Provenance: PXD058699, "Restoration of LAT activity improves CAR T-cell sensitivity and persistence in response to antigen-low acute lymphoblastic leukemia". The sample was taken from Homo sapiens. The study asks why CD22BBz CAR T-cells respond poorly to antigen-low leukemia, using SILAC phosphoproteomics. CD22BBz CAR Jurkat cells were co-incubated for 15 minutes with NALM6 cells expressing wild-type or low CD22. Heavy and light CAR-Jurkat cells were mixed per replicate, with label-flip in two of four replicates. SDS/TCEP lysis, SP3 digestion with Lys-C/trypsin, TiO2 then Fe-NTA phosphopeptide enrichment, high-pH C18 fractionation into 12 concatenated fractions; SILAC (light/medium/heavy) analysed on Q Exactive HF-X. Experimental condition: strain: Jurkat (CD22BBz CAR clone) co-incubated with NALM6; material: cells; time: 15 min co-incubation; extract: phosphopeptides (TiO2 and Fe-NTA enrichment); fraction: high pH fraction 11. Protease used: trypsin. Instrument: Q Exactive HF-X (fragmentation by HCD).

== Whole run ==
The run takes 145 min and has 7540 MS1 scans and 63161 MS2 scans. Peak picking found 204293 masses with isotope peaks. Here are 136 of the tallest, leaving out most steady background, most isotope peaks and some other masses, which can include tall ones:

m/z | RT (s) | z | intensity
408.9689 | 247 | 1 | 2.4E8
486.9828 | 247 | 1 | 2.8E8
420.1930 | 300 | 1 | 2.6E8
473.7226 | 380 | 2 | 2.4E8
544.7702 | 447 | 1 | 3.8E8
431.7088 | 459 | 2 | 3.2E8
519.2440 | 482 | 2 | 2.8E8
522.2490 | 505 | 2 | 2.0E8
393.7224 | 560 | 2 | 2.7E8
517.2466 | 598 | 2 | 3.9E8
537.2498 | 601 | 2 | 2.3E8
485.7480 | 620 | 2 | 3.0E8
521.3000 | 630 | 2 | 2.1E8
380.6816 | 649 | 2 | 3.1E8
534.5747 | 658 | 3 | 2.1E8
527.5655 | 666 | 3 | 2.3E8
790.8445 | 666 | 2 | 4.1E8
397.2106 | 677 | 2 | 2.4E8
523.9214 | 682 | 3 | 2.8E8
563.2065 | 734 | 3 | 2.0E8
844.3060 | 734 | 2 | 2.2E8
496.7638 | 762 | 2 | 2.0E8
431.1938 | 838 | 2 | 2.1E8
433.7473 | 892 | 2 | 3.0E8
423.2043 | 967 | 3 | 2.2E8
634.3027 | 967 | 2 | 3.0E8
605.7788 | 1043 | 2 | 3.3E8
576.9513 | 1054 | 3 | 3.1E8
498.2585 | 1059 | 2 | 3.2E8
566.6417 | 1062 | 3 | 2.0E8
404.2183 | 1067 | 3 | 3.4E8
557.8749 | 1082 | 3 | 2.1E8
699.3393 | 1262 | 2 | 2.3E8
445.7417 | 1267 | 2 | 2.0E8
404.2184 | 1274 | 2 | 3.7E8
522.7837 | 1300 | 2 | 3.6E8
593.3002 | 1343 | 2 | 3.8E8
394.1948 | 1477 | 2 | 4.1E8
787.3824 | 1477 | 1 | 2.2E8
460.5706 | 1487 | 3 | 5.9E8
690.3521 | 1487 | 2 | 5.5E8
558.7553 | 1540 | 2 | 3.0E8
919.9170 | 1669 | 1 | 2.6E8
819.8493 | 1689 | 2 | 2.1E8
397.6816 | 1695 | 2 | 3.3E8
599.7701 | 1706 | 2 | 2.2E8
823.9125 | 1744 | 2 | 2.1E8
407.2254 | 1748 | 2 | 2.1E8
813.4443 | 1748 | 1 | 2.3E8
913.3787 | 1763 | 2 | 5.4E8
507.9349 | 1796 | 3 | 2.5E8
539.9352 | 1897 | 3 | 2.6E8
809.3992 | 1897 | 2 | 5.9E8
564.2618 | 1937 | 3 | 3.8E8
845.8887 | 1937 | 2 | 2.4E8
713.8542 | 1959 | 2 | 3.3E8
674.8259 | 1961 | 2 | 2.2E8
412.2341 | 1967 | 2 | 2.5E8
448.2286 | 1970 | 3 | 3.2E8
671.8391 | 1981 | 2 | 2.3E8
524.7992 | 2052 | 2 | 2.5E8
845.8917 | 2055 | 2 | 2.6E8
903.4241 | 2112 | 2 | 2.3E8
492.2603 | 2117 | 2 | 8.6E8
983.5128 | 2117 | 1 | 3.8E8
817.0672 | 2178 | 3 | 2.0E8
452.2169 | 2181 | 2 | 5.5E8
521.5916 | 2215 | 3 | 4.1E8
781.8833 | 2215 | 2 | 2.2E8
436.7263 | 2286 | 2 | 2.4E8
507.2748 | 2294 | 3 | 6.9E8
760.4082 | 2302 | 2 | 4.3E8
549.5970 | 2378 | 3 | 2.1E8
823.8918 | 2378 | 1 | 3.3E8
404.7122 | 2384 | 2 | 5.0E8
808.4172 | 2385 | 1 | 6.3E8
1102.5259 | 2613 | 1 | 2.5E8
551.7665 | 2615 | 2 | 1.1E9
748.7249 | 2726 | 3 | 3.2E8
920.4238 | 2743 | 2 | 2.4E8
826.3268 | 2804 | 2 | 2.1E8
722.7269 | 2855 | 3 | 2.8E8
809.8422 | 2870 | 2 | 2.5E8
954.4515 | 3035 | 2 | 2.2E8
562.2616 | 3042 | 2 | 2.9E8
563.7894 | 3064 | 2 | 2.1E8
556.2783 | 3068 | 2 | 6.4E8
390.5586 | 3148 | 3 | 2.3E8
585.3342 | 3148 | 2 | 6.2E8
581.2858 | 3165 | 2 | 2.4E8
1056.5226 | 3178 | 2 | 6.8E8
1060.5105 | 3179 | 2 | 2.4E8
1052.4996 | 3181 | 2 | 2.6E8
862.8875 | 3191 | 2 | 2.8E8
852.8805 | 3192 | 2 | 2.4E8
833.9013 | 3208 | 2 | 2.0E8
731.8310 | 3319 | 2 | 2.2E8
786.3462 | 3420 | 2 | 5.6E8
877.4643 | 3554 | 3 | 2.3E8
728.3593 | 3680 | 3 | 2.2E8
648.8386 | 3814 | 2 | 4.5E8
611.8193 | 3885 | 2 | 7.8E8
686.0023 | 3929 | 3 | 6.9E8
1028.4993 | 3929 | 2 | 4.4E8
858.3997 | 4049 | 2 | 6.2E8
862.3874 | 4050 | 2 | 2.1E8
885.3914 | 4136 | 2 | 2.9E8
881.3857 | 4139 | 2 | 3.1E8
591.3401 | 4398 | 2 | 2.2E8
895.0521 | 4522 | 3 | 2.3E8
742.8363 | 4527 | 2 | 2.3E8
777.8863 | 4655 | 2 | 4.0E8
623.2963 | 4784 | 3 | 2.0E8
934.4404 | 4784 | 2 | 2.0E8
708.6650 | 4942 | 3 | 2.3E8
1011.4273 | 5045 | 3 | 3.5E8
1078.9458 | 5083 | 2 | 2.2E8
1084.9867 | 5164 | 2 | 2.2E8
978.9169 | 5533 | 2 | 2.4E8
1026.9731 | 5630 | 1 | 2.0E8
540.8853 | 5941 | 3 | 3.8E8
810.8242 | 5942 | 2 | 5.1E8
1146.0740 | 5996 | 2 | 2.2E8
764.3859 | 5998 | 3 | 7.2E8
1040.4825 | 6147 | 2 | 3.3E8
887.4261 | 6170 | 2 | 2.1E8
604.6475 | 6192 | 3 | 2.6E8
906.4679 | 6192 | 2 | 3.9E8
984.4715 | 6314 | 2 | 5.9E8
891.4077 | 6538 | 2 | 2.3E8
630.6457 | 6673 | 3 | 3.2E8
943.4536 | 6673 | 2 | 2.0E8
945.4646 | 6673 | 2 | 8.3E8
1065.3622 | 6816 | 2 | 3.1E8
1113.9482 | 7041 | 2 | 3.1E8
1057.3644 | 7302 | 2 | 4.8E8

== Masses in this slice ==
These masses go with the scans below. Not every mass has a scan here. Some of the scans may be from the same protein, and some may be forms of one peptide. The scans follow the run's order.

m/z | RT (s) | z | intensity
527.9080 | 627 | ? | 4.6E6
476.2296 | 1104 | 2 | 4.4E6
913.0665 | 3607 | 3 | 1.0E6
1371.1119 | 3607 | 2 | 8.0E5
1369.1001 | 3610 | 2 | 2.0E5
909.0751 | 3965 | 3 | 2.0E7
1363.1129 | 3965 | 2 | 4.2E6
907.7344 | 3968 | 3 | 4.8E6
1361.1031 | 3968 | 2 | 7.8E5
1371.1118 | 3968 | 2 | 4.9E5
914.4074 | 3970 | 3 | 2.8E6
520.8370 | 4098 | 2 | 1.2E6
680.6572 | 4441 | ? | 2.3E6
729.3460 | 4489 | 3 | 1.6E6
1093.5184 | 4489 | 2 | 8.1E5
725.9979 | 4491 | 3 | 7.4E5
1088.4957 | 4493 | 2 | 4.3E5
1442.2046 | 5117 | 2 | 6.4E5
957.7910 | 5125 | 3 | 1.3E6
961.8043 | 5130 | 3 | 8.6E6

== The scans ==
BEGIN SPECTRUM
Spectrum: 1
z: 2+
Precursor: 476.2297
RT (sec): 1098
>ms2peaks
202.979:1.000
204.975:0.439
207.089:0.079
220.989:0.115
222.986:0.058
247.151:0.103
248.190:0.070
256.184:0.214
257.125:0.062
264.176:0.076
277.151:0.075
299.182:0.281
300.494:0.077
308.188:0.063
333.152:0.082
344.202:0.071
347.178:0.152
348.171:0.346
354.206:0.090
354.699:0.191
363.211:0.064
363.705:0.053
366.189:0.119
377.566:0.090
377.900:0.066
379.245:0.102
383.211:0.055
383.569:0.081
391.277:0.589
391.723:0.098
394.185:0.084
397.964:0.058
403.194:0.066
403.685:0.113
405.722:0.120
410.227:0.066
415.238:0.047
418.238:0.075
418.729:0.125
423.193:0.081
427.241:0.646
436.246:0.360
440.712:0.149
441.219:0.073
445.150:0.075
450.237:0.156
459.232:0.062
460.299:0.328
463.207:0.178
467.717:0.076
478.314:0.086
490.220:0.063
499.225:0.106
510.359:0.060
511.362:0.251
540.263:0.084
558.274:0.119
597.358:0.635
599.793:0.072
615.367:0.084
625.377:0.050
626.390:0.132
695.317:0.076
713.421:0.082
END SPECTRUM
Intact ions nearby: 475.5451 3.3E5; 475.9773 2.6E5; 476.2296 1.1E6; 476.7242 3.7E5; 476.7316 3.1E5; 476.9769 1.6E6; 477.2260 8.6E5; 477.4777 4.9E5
What each peak is: 391.277: y3, 558.274: y4, 348.171: y5++, 440.712: y7++, 257.125: b3, 394.185: b4, 460.299: y4-H3PO4, 540.263: y4-H2O, 597.358: y5-H3PO4, 299.182: y5-H3PO4++, 363.211: y6-H3PO4++, 403.194: y6-H2O++, 403.685: y6-NH3++, 391.723: y7-H3PO4++, 463.207: b5-H3PO4, 366.189: a4, 427.241: precursor-H3PO4++, 467.717: precursor-NH3++
Suggested sequence: AGQHS[Phospho]PLR[Label:13C(6)] - 0.99

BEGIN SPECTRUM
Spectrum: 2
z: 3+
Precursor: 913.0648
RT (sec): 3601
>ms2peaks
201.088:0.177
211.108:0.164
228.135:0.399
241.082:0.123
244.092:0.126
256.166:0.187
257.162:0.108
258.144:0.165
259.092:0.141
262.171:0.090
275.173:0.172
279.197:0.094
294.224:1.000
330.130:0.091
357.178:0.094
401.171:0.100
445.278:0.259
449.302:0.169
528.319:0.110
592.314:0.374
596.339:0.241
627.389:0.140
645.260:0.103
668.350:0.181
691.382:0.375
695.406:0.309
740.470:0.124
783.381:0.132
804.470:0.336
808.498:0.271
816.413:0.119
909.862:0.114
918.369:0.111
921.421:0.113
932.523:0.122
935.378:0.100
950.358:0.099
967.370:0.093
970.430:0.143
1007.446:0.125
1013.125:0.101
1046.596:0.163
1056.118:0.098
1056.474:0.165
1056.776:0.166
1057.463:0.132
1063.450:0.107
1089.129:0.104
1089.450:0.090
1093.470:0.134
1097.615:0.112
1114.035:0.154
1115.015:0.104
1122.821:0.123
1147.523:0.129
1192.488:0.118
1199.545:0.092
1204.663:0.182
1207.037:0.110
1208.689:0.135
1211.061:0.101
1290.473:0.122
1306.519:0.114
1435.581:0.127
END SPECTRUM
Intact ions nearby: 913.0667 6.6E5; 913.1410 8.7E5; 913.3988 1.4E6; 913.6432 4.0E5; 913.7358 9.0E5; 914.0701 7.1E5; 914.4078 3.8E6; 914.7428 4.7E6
What each peak is: 275.173: y2, 445.278: y4, 592.314: y5, 691.382: y6, 804.470: y7, 932.523: y8, 228.135: b2, 357.178: b3, 1290.473: b10, 967.370: b16++, 257.162: y2-H2O, 258.144: y2-NH3, 528.319: y5-CH4SO, 627.389: y6-CH4SO, 740.470: y7-CH4SO, 211.108: b2-NH3, 1063.450: b9-H3PO4, 1192.488: b10-H3PO4, 1435.581: b12-H3PO4
Suggested sequence: LNES[Phospho]DEQHQENEGTNQLVM[Oxidation]GIQK - 0.99

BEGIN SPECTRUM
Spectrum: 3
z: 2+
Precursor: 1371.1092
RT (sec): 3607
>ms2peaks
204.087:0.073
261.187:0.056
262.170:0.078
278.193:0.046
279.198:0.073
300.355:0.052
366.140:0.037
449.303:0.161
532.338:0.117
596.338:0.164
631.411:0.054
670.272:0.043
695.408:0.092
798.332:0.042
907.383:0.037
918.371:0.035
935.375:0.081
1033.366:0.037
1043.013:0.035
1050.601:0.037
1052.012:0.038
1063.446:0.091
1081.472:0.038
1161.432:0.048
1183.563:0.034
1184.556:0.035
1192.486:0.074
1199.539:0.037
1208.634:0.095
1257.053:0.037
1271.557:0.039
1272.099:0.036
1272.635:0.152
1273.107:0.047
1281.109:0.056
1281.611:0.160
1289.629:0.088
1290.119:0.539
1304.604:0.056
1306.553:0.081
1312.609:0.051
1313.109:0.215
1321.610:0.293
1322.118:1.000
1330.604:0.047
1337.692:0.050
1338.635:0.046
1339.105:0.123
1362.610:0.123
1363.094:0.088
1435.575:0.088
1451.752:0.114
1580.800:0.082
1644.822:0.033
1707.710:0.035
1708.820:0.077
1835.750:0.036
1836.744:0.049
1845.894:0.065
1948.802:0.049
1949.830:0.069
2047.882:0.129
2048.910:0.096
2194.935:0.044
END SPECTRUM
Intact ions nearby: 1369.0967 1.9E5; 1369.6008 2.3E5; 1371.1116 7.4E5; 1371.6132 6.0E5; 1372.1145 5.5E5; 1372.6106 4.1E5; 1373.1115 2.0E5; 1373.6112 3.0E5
Compared with scan 2, the neutral mass is about 4.03 Da heavier. Shifted by that mass: scan 2's y2 to 279.198, y4 to 449.303, y5 to 596.338, y6 to 695.408.
What each peak is: 279.198: y2, 449.303: y4, 596.338: y5, 695.408: y6, 1050.601: y9, 1337.692: y12, 1451.752: y13, 1580.800: y14, 1845.894: y16, 1052.012: y18++, 1033.366: b8, 1161.432: b9, 261.187: y2-H2O, 262.170: y2-NH3, 532.338: y5-CH4SO, 631.411: y6-CH4SO, 1043.013: y18-H2O++, 670.272: b6-H3PO4, 798.332: b7-H3PO4, 935.375: b8-H3PO4, 1063.446: b9-H3PO4, 1192.486: b10-H3PO4, 1306.553: b11-H3PO4, 1435.575: b12-H3PO4, 1707.710: b15-H3PO4, 1835.750: b16-H3PO4, 918.371: b16-H3PO4++, 1948.802: b17-H3PO4, 2047.882: b18-H3PO4, 2194.935: b19-H3PO4, 1322.118: precursor-H3PO4++, 1339.105: precursor-CH4SO++, 1362.610: precursor-NH3++, 1836.744: b16-H3PO4 13C
Suggested sequence: LNES[Phospho]DEQHQENEGTNQLVM[Oxidation]GIQK[Label:2H(4)] - 0.99

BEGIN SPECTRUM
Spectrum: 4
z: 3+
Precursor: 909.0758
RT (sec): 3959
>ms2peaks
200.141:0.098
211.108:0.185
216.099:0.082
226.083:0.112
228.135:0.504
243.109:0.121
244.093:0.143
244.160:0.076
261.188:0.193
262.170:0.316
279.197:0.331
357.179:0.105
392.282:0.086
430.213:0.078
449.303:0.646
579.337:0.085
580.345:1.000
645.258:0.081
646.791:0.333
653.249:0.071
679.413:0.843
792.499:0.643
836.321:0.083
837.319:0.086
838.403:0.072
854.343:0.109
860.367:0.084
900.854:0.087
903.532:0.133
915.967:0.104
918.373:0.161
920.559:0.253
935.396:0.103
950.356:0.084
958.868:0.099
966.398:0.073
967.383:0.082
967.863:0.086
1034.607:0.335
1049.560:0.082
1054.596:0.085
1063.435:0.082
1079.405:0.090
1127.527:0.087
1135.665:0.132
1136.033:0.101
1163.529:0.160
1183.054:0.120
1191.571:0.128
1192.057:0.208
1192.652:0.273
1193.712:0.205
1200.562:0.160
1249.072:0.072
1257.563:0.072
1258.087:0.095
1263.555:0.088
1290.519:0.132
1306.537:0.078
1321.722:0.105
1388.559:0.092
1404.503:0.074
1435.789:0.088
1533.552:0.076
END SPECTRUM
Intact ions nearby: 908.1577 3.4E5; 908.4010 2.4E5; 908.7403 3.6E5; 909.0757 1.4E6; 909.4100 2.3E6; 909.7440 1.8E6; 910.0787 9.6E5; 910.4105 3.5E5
Against scan 3, this peptide measures about 16.00 Da lighter. The peaks in common include scan 3's y2 and y4. Shifted by that mass: that scan's y5 to 580.345, y6 to 679.413, y9 to 1034.607, y12 to 1321.722.
What each peak is: 279.197: y2, 392.282: y3, 449.303: y4, 580.345: y5, 679.413: y6, 792.499: y7, 920.559: y8, 1034.607: y9, 1192.652: y11, 1321.722: y12, 228.135: b2, 357.179: b3, 1404.503: b11, 1533.552: b12, 261.188: y2-H2O, 262.170: y2-NH3, 903.532: y8-NH3, 1136.033: y20-H3PO4++, 1200.562: y21-H3PO4++, 1257.563: y22-H3PO4++, 211.108: b2-NH3, 935.396: b8-H3PO4, 1063.435: b9-H3PO4, 1306.537: b11-H3PO4, 837.319: b14-H2O++, 854.343: b15-H3PO4++, 918.373: b16-H3PO4++, 200.141: a2, 216.099: int. TN, 226.083: int. NE-H2O, 243.109: int. NQ, 244.093: int. NE, 430.213: int. MGIQ
Suggested sequence: LNES[Phospho]DEQHQENEGTNQLVMGIQK[Label:2H(4)] - 0.99

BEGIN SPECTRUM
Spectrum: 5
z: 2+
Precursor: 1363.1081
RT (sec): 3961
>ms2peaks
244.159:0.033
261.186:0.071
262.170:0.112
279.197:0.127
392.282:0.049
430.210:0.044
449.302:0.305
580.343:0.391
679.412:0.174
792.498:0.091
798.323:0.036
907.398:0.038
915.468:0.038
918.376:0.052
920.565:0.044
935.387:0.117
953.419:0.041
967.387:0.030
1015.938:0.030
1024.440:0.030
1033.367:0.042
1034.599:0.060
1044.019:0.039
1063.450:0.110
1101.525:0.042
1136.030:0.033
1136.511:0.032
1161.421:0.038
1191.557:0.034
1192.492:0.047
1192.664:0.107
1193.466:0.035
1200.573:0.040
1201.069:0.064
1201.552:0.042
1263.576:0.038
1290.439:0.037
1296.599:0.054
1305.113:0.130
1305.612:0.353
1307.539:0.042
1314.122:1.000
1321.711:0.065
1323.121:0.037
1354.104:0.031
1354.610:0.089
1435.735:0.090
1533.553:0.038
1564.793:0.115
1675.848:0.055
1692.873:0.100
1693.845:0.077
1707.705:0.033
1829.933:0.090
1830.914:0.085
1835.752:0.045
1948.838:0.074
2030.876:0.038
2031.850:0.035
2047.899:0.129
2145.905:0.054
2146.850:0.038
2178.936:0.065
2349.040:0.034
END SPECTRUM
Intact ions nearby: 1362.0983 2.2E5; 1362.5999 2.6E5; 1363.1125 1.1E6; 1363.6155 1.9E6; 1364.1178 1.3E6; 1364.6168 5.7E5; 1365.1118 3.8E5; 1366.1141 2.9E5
Same neutral mass as scan 4, in a different charge state and at about the same time. Recurring here: that scan's y4, y5, y6, y7, y8, y9, y11 and y12.
What each peak is: 279.197: y2, 392.282: y3, 449.302: y4, 580.343: y5, 679.412: y6, 792.498: y7, 920.565: y8, 1034.599: y9, 1192.664: y11, 1321.711: y12, 1435.735: y13, 1564.793: y14, 1692.873: y15, 1829.933: y16, 915.468: y16++, 1044.019: y18++, 1101.525: y19++, 1033.367: b8, 1161.421: b9, 1533.553: b12, 2145.905: b18, 261.186: y2-H2O, 262.170: y2-NH3, 1675.848: y15-NH3, 1136.030: y20-H3PO4++, 1200.573: y21-H3PO4++, 798.323: b7-H3PO4, 935.387: b8-H3PO4, 1063.450: b9-H3PO4, 1192.492: b10-H3PO4, 1707.705: b15-H3PO4, 1835.752: b16-H3PO4, 918.376: b16-H3PO4++, 1948.838: b17-H3PO4, 2047.899: b18-H3PO4, 1024.440: b18-H3PO4++, 2178.936: b19-H3PO4, 2349.040: b21-H3PO4, 1314.122: precursor-H3PO4++, 1354.104: precursor-H2O++, 1354.610: precursor-NH3++, 430.210: int. MGIQ, 1201.069: y21-H3PO4++ 13C
Suggested sequence: LNES[Phospho]DEQHQENEGTNQLVMGIQK[Label:2H(4)] - 0.99

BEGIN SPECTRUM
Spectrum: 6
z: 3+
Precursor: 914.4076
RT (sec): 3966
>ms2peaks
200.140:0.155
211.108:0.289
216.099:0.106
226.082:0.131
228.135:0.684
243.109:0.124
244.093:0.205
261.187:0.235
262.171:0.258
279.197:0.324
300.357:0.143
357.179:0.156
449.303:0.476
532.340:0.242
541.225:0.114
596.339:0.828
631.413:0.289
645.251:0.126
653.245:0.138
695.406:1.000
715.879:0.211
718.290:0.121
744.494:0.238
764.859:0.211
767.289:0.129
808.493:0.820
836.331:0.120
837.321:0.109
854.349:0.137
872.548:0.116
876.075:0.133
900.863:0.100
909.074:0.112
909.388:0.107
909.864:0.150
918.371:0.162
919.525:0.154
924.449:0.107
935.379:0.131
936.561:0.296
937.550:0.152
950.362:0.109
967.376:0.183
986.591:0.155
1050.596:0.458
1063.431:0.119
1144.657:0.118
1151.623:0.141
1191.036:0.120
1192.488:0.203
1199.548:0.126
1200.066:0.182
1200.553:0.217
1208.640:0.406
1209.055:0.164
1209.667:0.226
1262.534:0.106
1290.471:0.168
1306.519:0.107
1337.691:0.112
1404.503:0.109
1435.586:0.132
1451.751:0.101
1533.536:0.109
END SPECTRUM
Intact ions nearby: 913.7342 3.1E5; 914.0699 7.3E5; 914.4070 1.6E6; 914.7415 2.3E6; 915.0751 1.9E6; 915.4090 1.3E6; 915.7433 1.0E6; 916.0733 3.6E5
The same neutral mass as scan 3, at another charge, but 6 min later. The peaks in common include scan 3's y2, y4, y5, y6, y9, y12 and y13.
What each peak is: 279.197: y2, 449.303: y4, 596.339: y5, 695.406: y6, 808.493: y7, 936.561: y8, 1050.596: y9, 1151.623: y10, 1337.691: y12, 1451.751: y13, 228.135: b2, 357.179: b3, 1290.471: b10, 1404.503: b11, 1533.536: b12, 767.289: b12++, 967.376: b16++, 261.187: y2-H2O, 262.171: y2-NH3, 532.340: y5-CH4SO, 631.413: y6-CH4SO, 744.494: y7-CH4SO, 872.548: y8-CH4SO, 919.525: y8-NH3, 986.591: y9-CH4SO, 211.108: b2-NH3, 541.225: b5-H3PO4, 935.379: b8-H3PO4, 1063.431: b9-H3PO4, 1192.488: b10-H3PO4, 1306.519: b11-H3PO4, 1435.586: b12-H3PO4, 718.290: b12-H3PO4++, 837.321: b14-H2O++, 854.349: b15-H3PO4++, 918.371: b16-H3PO4++, 200.140: a2, 216.099: int. TN, 226.082: int. NE-H2O, 243.109: int. NQ, 244.093: int. NE
Suggested sequence: LNES[Phospho]DEQHQENEGTNQLVM[Oxidation]GIQK[Label:2H(4)] - 0.99

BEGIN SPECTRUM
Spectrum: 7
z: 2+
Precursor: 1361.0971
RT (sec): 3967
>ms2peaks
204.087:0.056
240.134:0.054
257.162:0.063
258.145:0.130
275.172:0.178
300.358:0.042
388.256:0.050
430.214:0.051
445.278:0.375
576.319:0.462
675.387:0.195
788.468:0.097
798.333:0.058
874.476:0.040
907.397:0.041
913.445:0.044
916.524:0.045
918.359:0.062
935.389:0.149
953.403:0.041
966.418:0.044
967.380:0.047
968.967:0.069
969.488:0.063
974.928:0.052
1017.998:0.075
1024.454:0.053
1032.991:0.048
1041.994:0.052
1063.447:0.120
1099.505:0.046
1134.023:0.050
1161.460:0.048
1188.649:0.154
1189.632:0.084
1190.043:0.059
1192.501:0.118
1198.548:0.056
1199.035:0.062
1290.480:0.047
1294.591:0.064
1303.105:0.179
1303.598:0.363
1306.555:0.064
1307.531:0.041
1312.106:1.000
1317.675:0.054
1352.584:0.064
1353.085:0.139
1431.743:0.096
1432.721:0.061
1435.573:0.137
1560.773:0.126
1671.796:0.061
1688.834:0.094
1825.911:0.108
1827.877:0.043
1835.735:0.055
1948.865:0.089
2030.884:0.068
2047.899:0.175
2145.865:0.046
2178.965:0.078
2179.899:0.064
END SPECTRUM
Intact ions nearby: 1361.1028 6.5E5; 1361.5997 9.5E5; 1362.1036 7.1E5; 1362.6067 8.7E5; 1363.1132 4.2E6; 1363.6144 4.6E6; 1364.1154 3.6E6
Relative to scan 5, the neutral mass is about 4.02 Da lighter. The peaks in common include that scan's b18. Shifted by that mass: that scan's y2 to 275.172, y3 to 388.256, y4 to 445.278, y5 to 576.319, y6 to 675.387.
What each peak is: 275.172: y2, 388.256: y3, 445.278: y4, 576.319: y5, 675.387: y6, 788.468: y7, 916.524: y8, 1188.649: y11, 1317.675: y12, 1431.743: y13, 1560.773: y14, 1688.834: y15, 1825.911: y16, 913.445: y16++, 1041.994: y18++, 1099.505: y19++, 1290.480: b10, 967.380: b16++, 2145.865: b18, 257.162: y2-H2O, 258.145: y2-NH3, 1671.796: y15-NH3, 968.967: y17-NH3++, 1032.991: y18-H2O++, 1134.023: y20-H3PO4++, 1198.548: y21-H3PO4++, 798.333: b7-H3PO4, 935.389: b8-H3PO4, 1063.447: b9-H3PO4, 1192.501: b10-H3PO4, 1306.555: b11-H3PO4, 1435.573: b12-H3PO4, 1835.735: b16-H3PO4, 918.359: b16-H3PO4++, 1948.865: b17-H3PO4, 974.928: b17-H3PO4++, 2047.899: b18-H3PO4, 1024.454: b18-H3PO4++, 2178.965: b19-H3PO4, 1312.106: precursor-H3PO4++, 1352.584: precursor-NH3++, 430.214: int. MGIQ, 1353.085: precursor-NH3++ 13C
Suggested sequence: LNES[Phospho]DEQHQENEGTNQLVMGIQK - 0.99

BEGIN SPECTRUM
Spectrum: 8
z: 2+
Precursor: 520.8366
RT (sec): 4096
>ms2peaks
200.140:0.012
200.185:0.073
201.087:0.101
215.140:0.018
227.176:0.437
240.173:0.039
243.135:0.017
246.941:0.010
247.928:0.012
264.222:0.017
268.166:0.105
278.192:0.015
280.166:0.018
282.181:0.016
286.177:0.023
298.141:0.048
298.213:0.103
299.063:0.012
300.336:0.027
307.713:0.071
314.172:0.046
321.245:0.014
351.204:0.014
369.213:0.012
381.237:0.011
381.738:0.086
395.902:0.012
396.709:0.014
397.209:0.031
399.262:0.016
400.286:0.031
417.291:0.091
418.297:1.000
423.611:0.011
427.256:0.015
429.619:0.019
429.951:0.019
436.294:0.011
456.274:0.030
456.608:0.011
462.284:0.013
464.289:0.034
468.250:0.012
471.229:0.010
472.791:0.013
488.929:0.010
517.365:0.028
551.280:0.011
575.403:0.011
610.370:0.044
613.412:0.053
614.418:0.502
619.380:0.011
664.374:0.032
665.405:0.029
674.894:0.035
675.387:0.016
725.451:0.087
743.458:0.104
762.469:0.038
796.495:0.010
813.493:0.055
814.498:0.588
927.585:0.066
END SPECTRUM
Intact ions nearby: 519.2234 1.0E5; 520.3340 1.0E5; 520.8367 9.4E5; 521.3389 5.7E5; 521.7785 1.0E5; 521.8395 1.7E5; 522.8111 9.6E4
What each peak is: 264.222: y2, 321.245: y3, 418.297: y4, 517.365: y5, 614.418: y6, 307.713: y6++, 743.458: y7, 814.498: y8, 927.585: y9, 227.176: b2, 298.213: b3, 427.256: b4, 400.286: y4-H2O, 725.451: y7-H2O, 796.495: y8-H2O, 399.262: a4, 201.087: int. AE, 268.166: int. PGI, 298.141: int. AEP, 314.172: int. LAE, 351.204: int. PVPG, 397.209: int. AEPV, 464.289: int. PVPGI
Suggested sequence: LLAEPVPGIK[Label:2H(4)] - 0.99

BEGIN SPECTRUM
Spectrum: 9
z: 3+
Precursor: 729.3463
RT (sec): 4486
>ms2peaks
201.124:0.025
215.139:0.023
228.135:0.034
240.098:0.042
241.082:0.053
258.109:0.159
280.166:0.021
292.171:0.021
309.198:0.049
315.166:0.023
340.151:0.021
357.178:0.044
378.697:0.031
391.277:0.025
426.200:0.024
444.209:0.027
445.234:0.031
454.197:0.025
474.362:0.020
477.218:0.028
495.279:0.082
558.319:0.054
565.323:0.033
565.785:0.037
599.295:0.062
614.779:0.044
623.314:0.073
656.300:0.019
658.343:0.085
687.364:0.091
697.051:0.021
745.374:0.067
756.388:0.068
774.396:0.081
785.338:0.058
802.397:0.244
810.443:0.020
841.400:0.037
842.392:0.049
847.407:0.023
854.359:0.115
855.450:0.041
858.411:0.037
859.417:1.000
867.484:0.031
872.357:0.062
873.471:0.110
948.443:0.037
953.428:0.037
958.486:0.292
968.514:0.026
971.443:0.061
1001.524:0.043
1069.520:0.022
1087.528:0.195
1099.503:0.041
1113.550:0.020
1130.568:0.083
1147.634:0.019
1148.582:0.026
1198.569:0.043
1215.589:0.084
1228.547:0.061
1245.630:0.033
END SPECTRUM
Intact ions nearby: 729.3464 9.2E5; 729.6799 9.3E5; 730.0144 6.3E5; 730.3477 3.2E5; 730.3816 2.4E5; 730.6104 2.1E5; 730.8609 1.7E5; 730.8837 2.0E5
What each peak is: 309.198: y2, 495.279: y3, 658.343: y4, 745.374: y5, 802.397: y6, 859.417: y7, 958.486: y8, 1087.528: y9, 1215.589: y10, 656.300: b5, 785.338: b6, 971.443: b8, 1099.503: b9, 1228.547: b10, 614.779: b10++, 292.171: y2-NH3, 841.400: y7-H2O, 842.392: y7-NH3, 1069.520: y9-H2O, 1198.569: y10-NH3, 599.295: y10-H2O++, 445.234: b4-H3PO4, 558.319: b5-H3PO4, 687.364: b6-H3PO4, 774.396: b7-H3PO4, 854.359: b7-H2O, 873.471: b8-H3PO4, 953.428: b8-H2O, 477.218: b8-H2O++, 1001.524: b9-H3PO4, 1130.568: b10-H3PO4, 565.785: b10-H3PO4++, 228.135: int. VQ, 240.098: int. QE-H2O, 258.109: int. QE, 315.166: int. SVQ, 357.178: int. QDL, 444.209: int. ESVQ
Suggested sequence: K[Label:2H(4)]S[Phospho]QDLESVQEVGGSYWQR[Label:13C(6)] - 0.99

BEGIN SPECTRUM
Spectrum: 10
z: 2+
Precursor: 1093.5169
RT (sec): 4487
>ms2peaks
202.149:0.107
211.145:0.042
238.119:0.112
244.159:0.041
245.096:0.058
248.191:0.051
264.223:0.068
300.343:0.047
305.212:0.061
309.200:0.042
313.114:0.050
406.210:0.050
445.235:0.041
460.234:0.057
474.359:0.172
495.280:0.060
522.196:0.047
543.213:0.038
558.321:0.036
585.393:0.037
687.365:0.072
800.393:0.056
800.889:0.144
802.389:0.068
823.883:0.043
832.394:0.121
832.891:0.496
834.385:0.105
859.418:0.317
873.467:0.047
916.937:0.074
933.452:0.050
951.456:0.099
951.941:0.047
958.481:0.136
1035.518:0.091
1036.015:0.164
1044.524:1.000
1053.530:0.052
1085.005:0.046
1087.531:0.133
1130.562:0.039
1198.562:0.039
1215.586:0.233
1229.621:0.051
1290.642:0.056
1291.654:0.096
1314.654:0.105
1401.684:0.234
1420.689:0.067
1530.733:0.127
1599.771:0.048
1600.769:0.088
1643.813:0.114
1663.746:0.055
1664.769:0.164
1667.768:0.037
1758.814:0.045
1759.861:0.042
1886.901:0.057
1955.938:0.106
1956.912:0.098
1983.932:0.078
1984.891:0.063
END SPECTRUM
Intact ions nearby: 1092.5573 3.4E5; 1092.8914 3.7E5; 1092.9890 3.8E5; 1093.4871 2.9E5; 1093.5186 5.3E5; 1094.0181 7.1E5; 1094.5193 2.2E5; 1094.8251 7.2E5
The same neutral mass as scan 9, in a different charge state and at about the same time. Recurring here: that scan's y2, y3, y6, y7, y8, y9 and y10.
What each peak is: 309.200: y2, 495.280: y3, 802.389: y6, 859.418: y7, 958.481: y8, 1087.531: y9, 1215.586: y10, 1314.654: y11, 1401.684: y12, 1530.733: y13, 1643.813: y14, 1886.901: y16, 543.213: b4, 1198.562: y10-NH3, 1955.938: y17-H3PO4, 202.149: b2-H3PO4, 445.235: b4-H3PO4, 558.321: b5-H3PO4, 687.365: b6-H3PO4, 873.467: b8-H3PO4, 1130.562: b10-H3PO4, 1229.621: b11-H3PO4, 1044.524: precursor-H3PO4++, 1085.005: precursor-NH3++
Suggested sequence: K[Label:2H(4)]S[Phospho]QDLESVQEVGGSYWQR[Label:13C(6)] - 0.99

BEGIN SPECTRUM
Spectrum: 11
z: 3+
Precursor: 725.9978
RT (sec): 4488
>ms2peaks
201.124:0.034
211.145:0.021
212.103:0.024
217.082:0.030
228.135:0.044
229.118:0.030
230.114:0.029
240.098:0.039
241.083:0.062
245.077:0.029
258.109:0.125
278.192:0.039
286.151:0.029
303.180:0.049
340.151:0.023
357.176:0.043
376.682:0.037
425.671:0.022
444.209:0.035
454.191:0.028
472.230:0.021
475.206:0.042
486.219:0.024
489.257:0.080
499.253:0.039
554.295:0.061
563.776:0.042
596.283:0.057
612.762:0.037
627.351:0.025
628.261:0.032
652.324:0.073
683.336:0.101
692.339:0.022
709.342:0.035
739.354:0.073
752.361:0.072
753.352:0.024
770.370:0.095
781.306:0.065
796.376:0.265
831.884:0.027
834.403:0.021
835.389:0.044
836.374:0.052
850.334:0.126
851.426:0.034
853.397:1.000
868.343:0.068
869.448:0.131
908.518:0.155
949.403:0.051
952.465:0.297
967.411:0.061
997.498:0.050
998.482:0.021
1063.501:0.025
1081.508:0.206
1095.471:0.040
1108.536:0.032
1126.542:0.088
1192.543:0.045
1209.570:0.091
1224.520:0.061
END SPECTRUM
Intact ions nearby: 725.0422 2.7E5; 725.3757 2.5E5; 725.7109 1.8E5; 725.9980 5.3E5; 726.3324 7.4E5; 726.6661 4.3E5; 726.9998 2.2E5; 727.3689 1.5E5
What each peak is: 303.180: y2, 489.257: y3, 652.324: y4, 739.354: y5, 796.376: y6, 853.397: y7, 952.465: y8, 1081.508: y9, 1209.570: y10, 781.306: b6, 868.343: b7, 967.411: b8, 1095.471: b9, 1224.520: b10, 612.762: b10++, 286.151: y2-NH3, 472.230: y3-NH3, 835.389: y7-H2O, 836.374: y7-NH3, 1063.501: y9-H2O, 1192.543: y10-NH3, 596.283: y10-H2O++, 554.295: b5-H3PO4, 683.336: b6-H3PO4, 770.370: b7-H3PO4, 850.334: b7-H2O, 425.671: b7-H2O++, 869.448: b8-H3PO4, 949.403: b8-H2O, 475.206: b8-H2O++, 997.498: b9-H3PO4, 499.253: b9-H3PO4++, 1126.542: b10-H3PO4, 563.776: b10-H3PO4++, 201.124: int. DL-CO, 217.082: int. ES, 228.135: int. VQ, 229.118: int. DL, 230.114: int. QE-CO, 240.098: int. QE-H2O, 258.109: int. QE, 357.176: int. QDL, 444.209: int. ESVQ, 486.219: int. QDLE
Suggested sequence: KS[Phospho]QDLESVQEVGGSYWQR - 0.99

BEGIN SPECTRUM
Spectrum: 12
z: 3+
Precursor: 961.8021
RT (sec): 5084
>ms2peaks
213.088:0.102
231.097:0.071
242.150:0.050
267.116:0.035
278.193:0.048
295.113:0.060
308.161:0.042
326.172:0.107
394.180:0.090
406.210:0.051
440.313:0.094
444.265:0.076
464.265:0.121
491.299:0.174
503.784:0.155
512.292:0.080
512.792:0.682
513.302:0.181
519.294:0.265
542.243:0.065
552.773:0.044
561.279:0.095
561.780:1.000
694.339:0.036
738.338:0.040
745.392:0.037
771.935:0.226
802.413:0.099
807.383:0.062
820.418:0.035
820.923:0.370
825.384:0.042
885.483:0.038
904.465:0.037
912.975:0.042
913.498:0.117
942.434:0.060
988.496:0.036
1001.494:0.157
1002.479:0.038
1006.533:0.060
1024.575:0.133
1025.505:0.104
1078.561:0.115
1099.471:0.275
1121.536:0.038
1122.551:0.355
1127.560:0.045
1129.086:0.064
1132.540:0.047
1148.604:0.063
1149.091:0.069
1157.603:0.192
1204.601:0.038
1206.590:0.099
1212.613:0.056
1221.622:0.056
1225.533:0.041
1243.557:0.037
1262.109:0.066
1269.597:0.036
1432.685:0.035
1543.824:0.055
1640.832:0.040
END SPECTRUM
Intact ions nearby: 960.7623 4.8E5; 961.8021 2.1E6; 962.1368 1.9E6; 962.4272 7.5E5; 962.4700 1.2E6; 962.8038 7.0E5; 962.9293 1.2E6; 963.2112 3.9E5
What each peak is: 440.313: y3, 694.339: y5, 1025.505: y8, 1122.551: y9, 561.780: y9++, 1640.832: y15, 820.923: y15++, 1127.560: y21++, 1206.590: y23++, 231.097: b2, 1243.557: b12, 464.265: y8-H3PO4++, 1024.575: y9-H3PO4, 512.792: y9-H3PO4++, 552.773: y9-H2O++, 771.935: y15-H3PO4++, 913.498: y18-H3PO4++, 1006.533: y19-H3PO4++, 1078.561: y21-H3PO4++, 1129.086: y22-H3PO4++, 1157.603: y23-H3PO4++, 1221.622: y24-H3PO4++, 1262.109: y24-NH3++, 213.088: b2-H2O, 326.172: b3-H2O, 942.434: b9-H2O, 1225.533: b12-H2O, 242.150: int. IQ, 406.210: int. PPGPG, 519.294: int. PPGPGI
Suggested sequence: ETIQGTGSWGPEPPGPGIPPAYSS[Phospho]PR[Label:13C(6)]R[Label:13C(6)] - 0.75; alternatively ETIQGTGSWGPEPPGPGIPPAYS[Phospho]SPR[Label:13C(6)]R[Label:13C(6)] - 0.15
Positional isomers that this scan does not fully resolve.

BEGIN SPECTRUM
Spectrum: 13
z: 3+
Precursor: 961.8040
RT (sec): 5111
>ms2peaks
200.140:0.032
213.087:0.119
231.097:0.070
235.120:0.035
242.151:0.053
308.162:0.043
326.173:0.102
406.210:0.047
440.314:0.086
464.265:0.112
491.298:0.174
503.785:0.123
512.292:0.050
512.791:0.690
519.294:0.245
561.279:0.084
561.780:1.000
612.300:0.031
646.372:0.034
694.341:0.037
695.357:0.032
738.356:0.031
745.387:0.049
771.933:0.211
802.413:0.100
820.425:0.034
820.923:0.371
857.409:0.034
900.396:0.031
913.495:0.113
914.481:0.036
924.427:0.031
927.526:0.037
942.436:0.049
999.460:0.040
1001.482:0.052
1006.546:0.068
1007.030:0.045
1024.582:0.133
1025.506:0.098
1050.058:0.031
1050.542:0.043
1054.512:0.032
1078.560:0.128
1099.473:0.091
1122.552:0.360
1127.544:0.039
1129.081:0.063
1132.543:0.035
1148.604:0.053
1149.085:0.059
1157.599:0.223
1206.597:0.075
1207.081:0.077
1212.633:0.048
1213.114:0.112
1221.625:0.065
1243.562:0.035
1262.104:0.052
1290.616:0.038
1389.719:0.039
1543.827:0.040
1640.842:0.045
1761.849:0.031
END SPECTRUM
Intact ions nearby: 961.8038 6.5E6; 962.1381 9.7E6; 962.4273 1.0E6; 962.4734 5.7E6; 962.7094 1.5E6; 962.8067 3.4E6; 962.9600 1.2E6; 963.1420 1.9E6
What each peak is: 440.314: y3, 694.341: y5, 857.409: y6, 1025.506: y8, 1122.552: y9, 561.780: y9++, 1389.719: y12, 695.357: y12++, 1640.842: y15, 820.923: y15++, 1127.544: y21++, 1206.597: y23++, 231.097: b2, 1243.562: b12, 1761.849: b18, 927.526: y8-H3PO4, 464.265: y8-H3PO4++, 1024.582: y9-H3PO4, 512.791: y9-H3PO4++, 646.372: y12-H3PO4++, 771.933: y15-H3PO4++, 913.495: y18-H3PO4++, 1006.546: y19-H3PO4++, 1050.058: y20-H3PO4++, 1078.560: y21-H3PO4++, 1129.081: y22-H3PO4++, 1157.599: y23-H3PO4++, 1221.625: y24-H3PO4++, 1262.104: y24-NH3++, 213.087: b2-H2O, 326.173: b3-H2O, 612.300: b6-H2O, 942.436: b9-H2O, 999.460: b10-H2O, 242.151: int. IQ, 406.210: int. PPGPG, 519.294: int. PPGPGI
Suggested sequence: ETIQGTGSWGPEPPGPGIPPAYSS[Phospho]PR[Label:13C(6)]R[Label:13C(6)] - 0.80; alternatively ETIQGTGSWGPEPPGPGIPPAYS[Phospho]SPR[Label:13C(6)]R[Label:13C(6)] - 0.15
Positional isomers that this scan does not fully resolve.

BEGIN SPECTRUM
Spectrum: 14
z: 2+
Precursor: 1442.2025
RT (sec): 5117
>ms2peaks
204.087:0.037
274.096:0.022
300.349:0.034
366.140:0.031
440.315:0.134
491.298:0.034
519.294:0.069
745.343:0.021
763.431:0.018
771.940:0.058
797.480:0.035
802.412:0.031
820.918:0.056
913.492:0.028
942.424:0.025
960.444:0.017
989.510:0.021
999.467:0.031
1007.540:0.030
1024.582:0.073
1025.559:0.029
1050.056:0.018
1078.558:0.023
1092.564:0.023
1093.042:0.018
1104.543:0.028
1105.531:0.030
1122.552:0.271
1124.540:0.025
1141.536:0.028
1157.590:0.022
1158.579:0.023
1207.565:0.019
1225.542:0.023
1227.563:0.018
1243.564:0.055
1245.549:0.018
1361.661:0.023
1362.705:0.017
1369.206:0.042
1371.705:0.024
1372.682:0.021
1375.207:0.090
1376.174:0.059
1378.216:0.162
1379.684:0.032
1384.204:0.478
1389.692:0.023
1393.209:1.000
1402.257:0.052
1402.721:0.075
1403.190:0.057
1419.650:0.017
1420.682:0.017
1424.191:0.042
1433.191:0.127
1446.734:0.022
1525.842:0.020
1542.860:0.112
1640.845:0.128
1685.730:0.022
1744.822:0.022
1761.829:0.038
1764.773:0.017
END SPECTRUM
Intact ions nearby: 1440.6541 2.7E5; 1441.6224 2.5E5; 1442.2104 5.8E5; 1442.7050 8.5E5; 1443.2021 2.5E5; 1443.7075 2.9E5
What each peak is: 440.315: y3, 1122.552: y9, 1446.734: y13, 1640.845: y15, 820.918: y15++, 960.444: b9, 1243.564: b12, 1761.829: b18, 1024.582: y9-H3PO4, 1104.543: y9-H2O, 1105.531: y9-NH3, 1371.705: y12-H2O, 1372.682: y12-NH3, 1542.860: y15-H3PO4, 771.940: y15-H3PO4++, 913.492: y18-H3PO4++, 1050.056: y20-H3PO4++, 1078.558: y21-H3PO4++, 1157.590: y23-H3PO4++, 942.424: b9-H2O, 999.467: b10-H2O, 1225.542: b12-H2O, 1419.650: b14-H2O, 1744.822: b18-NH3, 1393.209: precursor-H3PO4++, 1433.191: precursor-H2O++, 519.294: int. PPGPGI
Suggested sequence: ETIQGTGSWGPEPPGPGIPPAYSS[Phospho]PR[Label:13C(6)]R[Label:13C(6)] - 0.80; alternatively ETIQGTGSWGPEPPGPGIPPAYS[Phospho]SPR[Label:13C(6)]R[Label:13C(6)] - 0.10
Positional isomers that this scan does not fully resolve.

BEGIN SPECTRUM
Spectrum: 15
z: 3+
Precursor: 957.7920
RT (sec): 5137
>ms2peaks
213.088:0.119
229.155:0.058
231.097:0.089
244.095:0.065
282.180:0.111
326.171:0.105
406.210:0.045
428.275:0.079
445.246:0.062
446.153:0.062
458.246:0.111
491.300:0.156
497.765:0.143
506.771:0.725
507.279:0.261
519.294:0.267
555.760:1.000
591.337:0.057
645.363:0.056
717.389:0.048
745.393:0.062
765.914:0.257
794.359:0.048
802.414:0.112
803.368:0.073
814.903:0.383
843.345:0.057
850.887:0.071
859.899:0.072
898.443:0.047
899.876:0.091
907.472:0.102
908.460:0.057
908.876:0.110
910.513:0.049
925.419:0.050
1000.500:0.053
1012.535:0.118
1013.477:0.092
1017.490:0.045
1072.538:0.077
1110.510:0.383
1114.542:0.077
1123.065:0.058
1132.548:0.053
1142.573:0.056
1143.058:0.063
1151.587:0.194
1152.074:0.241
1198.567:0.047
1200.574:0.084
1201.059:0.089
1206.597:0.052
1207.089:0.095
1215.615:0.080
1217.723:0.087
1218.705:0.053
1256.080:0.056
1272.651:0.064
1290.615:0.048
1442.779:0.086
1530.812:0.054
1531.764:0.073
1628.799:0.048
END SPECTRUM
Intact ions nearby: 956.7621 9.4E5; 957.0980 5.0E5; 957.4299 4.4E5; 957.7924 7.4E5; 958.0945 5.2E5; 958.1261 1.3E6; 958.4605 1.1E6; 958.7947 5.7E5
What each peak is: 428.275: y3, 1013.477: y8, 1110.510: y9, 555.760: y9++, 1531.764: y14, 1628.799: y15, 814.903: y15++, 1200.574: y23++, 231.097: b2, 458.246: y8-H3PO4++, 1012.535: y9-H3PO4, 506.771: y9-H3PO4++, 717.389: y14-H3PO4++, 1530.812: y15-H3PO4, 765.914: y15-H3PO4++, 907.472: y18-H3PO4++, 1000.500: y19-H3PO4++, 1072.538: y21-H3PO4++, 1123.065: y22-H3PO4++, 1151.587: y23-H3PO4++, 1215.615: y24-H3PO4++, 1256.080: y24-NH3++, 213.088: b2-H2O, 326.171: b3-H2O, 406.210: int. PPGPG, 519.294: int. PPGPGI
Suggested sequence: ETIQGTGSWGPEPPGPGIPPAYSS[Phospho]PRR - 0.75; alternatively ETIQGTGSWGPEPPGPGIPPAYS[Phospho]SPRR - 0.15
Positional isomers that this scan does not fully resolve.

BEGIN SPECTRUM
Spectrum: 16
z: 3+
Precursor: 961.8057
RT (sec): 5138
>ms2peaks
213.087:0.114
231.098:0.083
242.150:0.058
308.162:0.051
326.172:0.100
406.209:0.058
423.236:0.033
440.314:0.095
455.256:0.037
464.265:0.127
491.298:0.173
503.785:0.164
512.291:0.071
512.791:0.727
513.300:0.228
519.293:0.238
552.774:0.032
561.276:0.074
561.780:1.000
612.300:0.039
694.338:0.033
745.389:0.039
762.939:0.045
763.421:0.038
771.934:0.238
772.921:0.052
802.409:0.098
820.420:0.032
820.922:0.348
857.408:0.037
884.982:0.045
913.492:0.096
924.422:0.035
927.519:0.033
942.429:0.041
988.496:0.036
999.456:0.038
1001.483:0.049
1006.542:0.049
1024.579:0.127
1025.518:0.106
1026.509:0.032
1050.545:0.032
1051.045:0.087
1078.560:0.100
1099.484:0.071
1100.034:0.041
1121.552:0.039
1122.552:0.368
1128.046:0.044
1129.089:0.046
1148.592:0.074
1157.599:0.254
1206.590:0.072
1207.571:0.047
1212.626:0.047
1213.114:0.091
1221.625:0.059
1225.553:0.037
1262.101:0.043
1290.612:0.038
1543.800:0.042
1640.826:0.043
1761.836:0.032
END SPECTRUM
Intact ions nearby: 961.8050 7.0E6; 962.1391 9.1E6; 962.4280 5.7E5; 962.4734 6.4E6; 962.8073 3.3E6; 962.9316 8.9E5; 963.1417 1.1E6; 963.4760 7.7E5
What each peak is: 440.314: y3, 694.338: y5, 857.408: y6, 1122.552: y9, 561.780: y9++, 1640.826: y15, 820.922: y15++, 1206.590: y23++, 231.098: b2, 1761.836: b18, 927.519: y8-H3PO4, 464.265: y8-H3PO4++, 1024.579: y9-H3PO4, 512.791: y9-H3PO4++, 552.774: y9-H2O++, 771.934: y15-H3PO4++, 884.982: y17-H3PO4++, 913.492: y18-H3PO4++, 1006.542: y19-H3PO4++, 1078.560: y21-H3PO4++, 1129.089: y22-H3PO4++, 1157.599: y23-H3PO4++, 1221.625: y24-H3PO4++, 1262.101: y24-NH3++, 213.087: b2-H2O, 326.172: b3-H2O, 612.300: b6-H2O, 942.429: b9-H2O, 999.456: b10-H2O, 1225.553: b12-H2O, 242.150: int. IQ, 406.209: int. PPGPG, 519.293: int. PPGPGI
Suggested sequence: ETIQGTGSWGPEPPGPGIPPAYSS[Phospho]PR[Label:13C(6)]R[Label:13C(6)] - 0.80; alternatively ETIQGTGSWGPEPPGPGIPPAYS[Phospho]SPR[Label:13C(6)]R[Label:13C(6)] - 0.15
Positional isomers that this scan does not fully resolve.

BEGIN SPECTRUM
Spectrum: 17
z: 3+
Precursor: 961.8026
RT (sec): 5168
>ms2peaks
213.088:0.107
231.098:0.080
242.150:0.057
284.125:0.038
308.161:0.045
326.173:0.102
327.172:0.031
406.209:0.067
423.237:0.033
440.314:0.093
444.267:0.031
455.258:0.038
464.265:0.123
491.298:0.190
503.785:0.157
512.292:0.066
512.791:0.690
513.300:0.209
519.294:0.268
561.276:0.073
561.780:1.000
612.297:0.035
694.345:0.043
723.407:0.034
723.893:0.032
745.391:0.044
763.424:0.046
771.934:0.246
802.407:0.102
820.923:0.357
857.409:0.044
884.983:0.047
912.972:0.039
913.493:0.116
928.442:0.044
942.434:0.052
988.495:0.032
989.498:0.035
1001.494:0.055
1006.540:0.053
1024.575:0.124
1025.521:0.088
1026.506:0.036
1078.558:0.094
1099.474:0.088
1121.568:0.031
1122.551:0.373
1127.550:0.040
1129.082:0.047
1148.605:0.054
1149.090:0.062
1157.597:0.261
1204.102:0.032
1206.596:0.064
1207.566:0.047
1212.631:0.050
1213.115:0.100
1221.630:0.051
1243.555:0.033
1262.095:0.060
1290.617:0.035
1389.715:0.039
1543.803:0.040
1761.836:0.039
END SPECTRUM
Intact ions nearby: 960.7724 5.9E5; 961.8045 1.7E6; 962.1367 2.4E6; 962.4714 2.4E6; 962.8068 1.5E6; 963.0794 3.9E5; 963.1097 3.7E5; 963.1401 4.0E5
What each peak is: 440.314: y3, 694.345: y5, 857.409: y6, 928.442: y7, 1122.551: y9, 561.780: y9++, 1389.715: y12, 820.923: y15++, 1127.550: y21++, 231.098: b2, 1243.555: b12, 1761.836: b18, 464.265: y8-H3PO4++, 1024.575: y9-H3PO4, 512.791: y9-H3PO4++, 723.407: y14-H3PO4++, 771.934: y15-H3PO4++, 884.983: y17-H3PO4++, 913.493: y18-H3PO4++, 1006.540: y19-H3PO4++, 1078.558: y21-H3PO4++, 1129.082: y22-H3PO4++, 1157.597: y23-H3PO4++, 1221.630: y24-H3PO4++, 1262.095: y24-NH3++, 213.088: b2-H2O, 326.173: b3-H2O, 612.297: b6-H2O, 942.434: b9-H2O, 242.150: int. IQ, 284.125: int. GPE, 406.209: int. PPGPG, 519.294: int. PPGPGI
Suggested sequence: ETIQGTGSWGPEPPGPGIPPAYSS[Phospho]PR[Label:13C(6)]R[Label:13C(6)] - 0.80; alternatively ETIQGTGSWGPEPPGPGIPPAYS[Phospho]SPR[Label:13C(6)]R[Label:13C(6)] - 0.15
Positional isomers that this scan does not fully resolve.

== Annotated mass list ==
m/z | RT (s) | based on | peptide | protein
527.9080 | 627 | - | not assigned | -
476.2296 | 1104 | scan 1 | AGQHS[Phospho]PLR[Label:13C(6)] | SENP3
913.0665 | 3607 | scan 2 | LNES[Phospho]DEQHQENEGTNQLVM[Oxidation]GIQK | TAF7
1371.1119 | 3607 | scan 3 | LNES[Phospho]DEQHQENEGTNQLVM[Oxidation]GIQK[Label:2H(4)] | TAF7
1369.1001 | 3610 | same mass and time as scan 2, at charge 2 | LNES[Phospho]DEQHQENEGTNQLVM[Oxidation]GIQK | TAF7
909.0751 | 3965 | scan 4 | LNES[Phospho]DEQHQENEGTNQLVMGIQK[Label:2H(4)] | TAF7
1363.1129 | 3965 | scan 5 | LNES[Phospho]DEQHQENEGTNQLVMGIQK[Label:2H(4)] | TAF7
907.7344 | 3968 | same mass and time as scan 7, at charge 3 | LNES[Phospho]DEQHQENEGTNQLVMGIQK | TAF7
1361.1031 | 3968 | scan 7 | LNES[Phospho]DEQHQENEGTNQLVMGIQK | TAF7
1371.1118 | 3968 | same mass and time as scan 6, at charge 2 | LNES[Phospho]DEQHQENEGTNQLVM[Oxidation]GIQK[Label:2H(4)] | TAF7
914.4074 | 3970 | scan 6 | LNES[Phospho]DEQHQENEGTNQLVM[Oxidation]GIQK[Label:2H(4)] | TAF7
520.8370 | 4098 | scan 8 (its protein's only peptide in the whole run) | LLAEPVPGIK[Label:2H(4)] | UBE2N (or a close relative) (rests on one peptide)
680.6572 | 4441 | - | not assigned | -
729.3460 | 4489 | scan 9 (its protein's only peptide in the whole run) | K[Label:2H(4)]S[Phospho]QDLESVQEVGGSYWQR[Label:13C(6)] | HEATR1 (rests on one peptide)
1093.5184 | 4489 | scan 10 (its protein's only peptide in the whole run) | K[Label:2H(4)]S[Phospho]QDLESVQEVGGSYWQR[Label:13C(6)] | HEATR1 (rests on one peptide)
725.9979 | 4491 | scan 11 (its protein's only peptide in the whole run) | KS[Phospho]QDLESVQEVGGSYWQR | HEATR1 (rests on one peptide)
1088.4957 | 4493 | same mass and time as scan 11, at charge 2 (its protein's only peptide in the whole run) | KS[Phospho]QDLESVQEVGGSYWQR | HEATR1 (rests on one peptide)
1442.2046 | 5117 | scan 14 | ETIQGTGSWGPEPPGPGIPPAYSS[Phospho]PR[Label:13C(6)]R[Label:13C(6)] (site uncertain) | SENP3
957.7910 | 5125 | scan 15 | ETIQGTGSWGPEPPGPGIPPAYSS[Phospho]PRR (site uncertain) | SENP3
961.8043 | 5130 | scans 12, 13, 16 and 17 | ETIQGTGSWGPEPPGPGIPPAYSS[Phospho]PR[Label:13C(6)]R[Label:13C(6)] (site uncertain) | SENP3

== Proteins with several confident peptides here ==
- Scans 1, 12, 13, 14, 15, 16 and 17: 2 peptides of Sentrin-specific protease 3 (SENP3, Q9H4L4). These scans cover residues 3-29 and 303-310 of its 574 residues.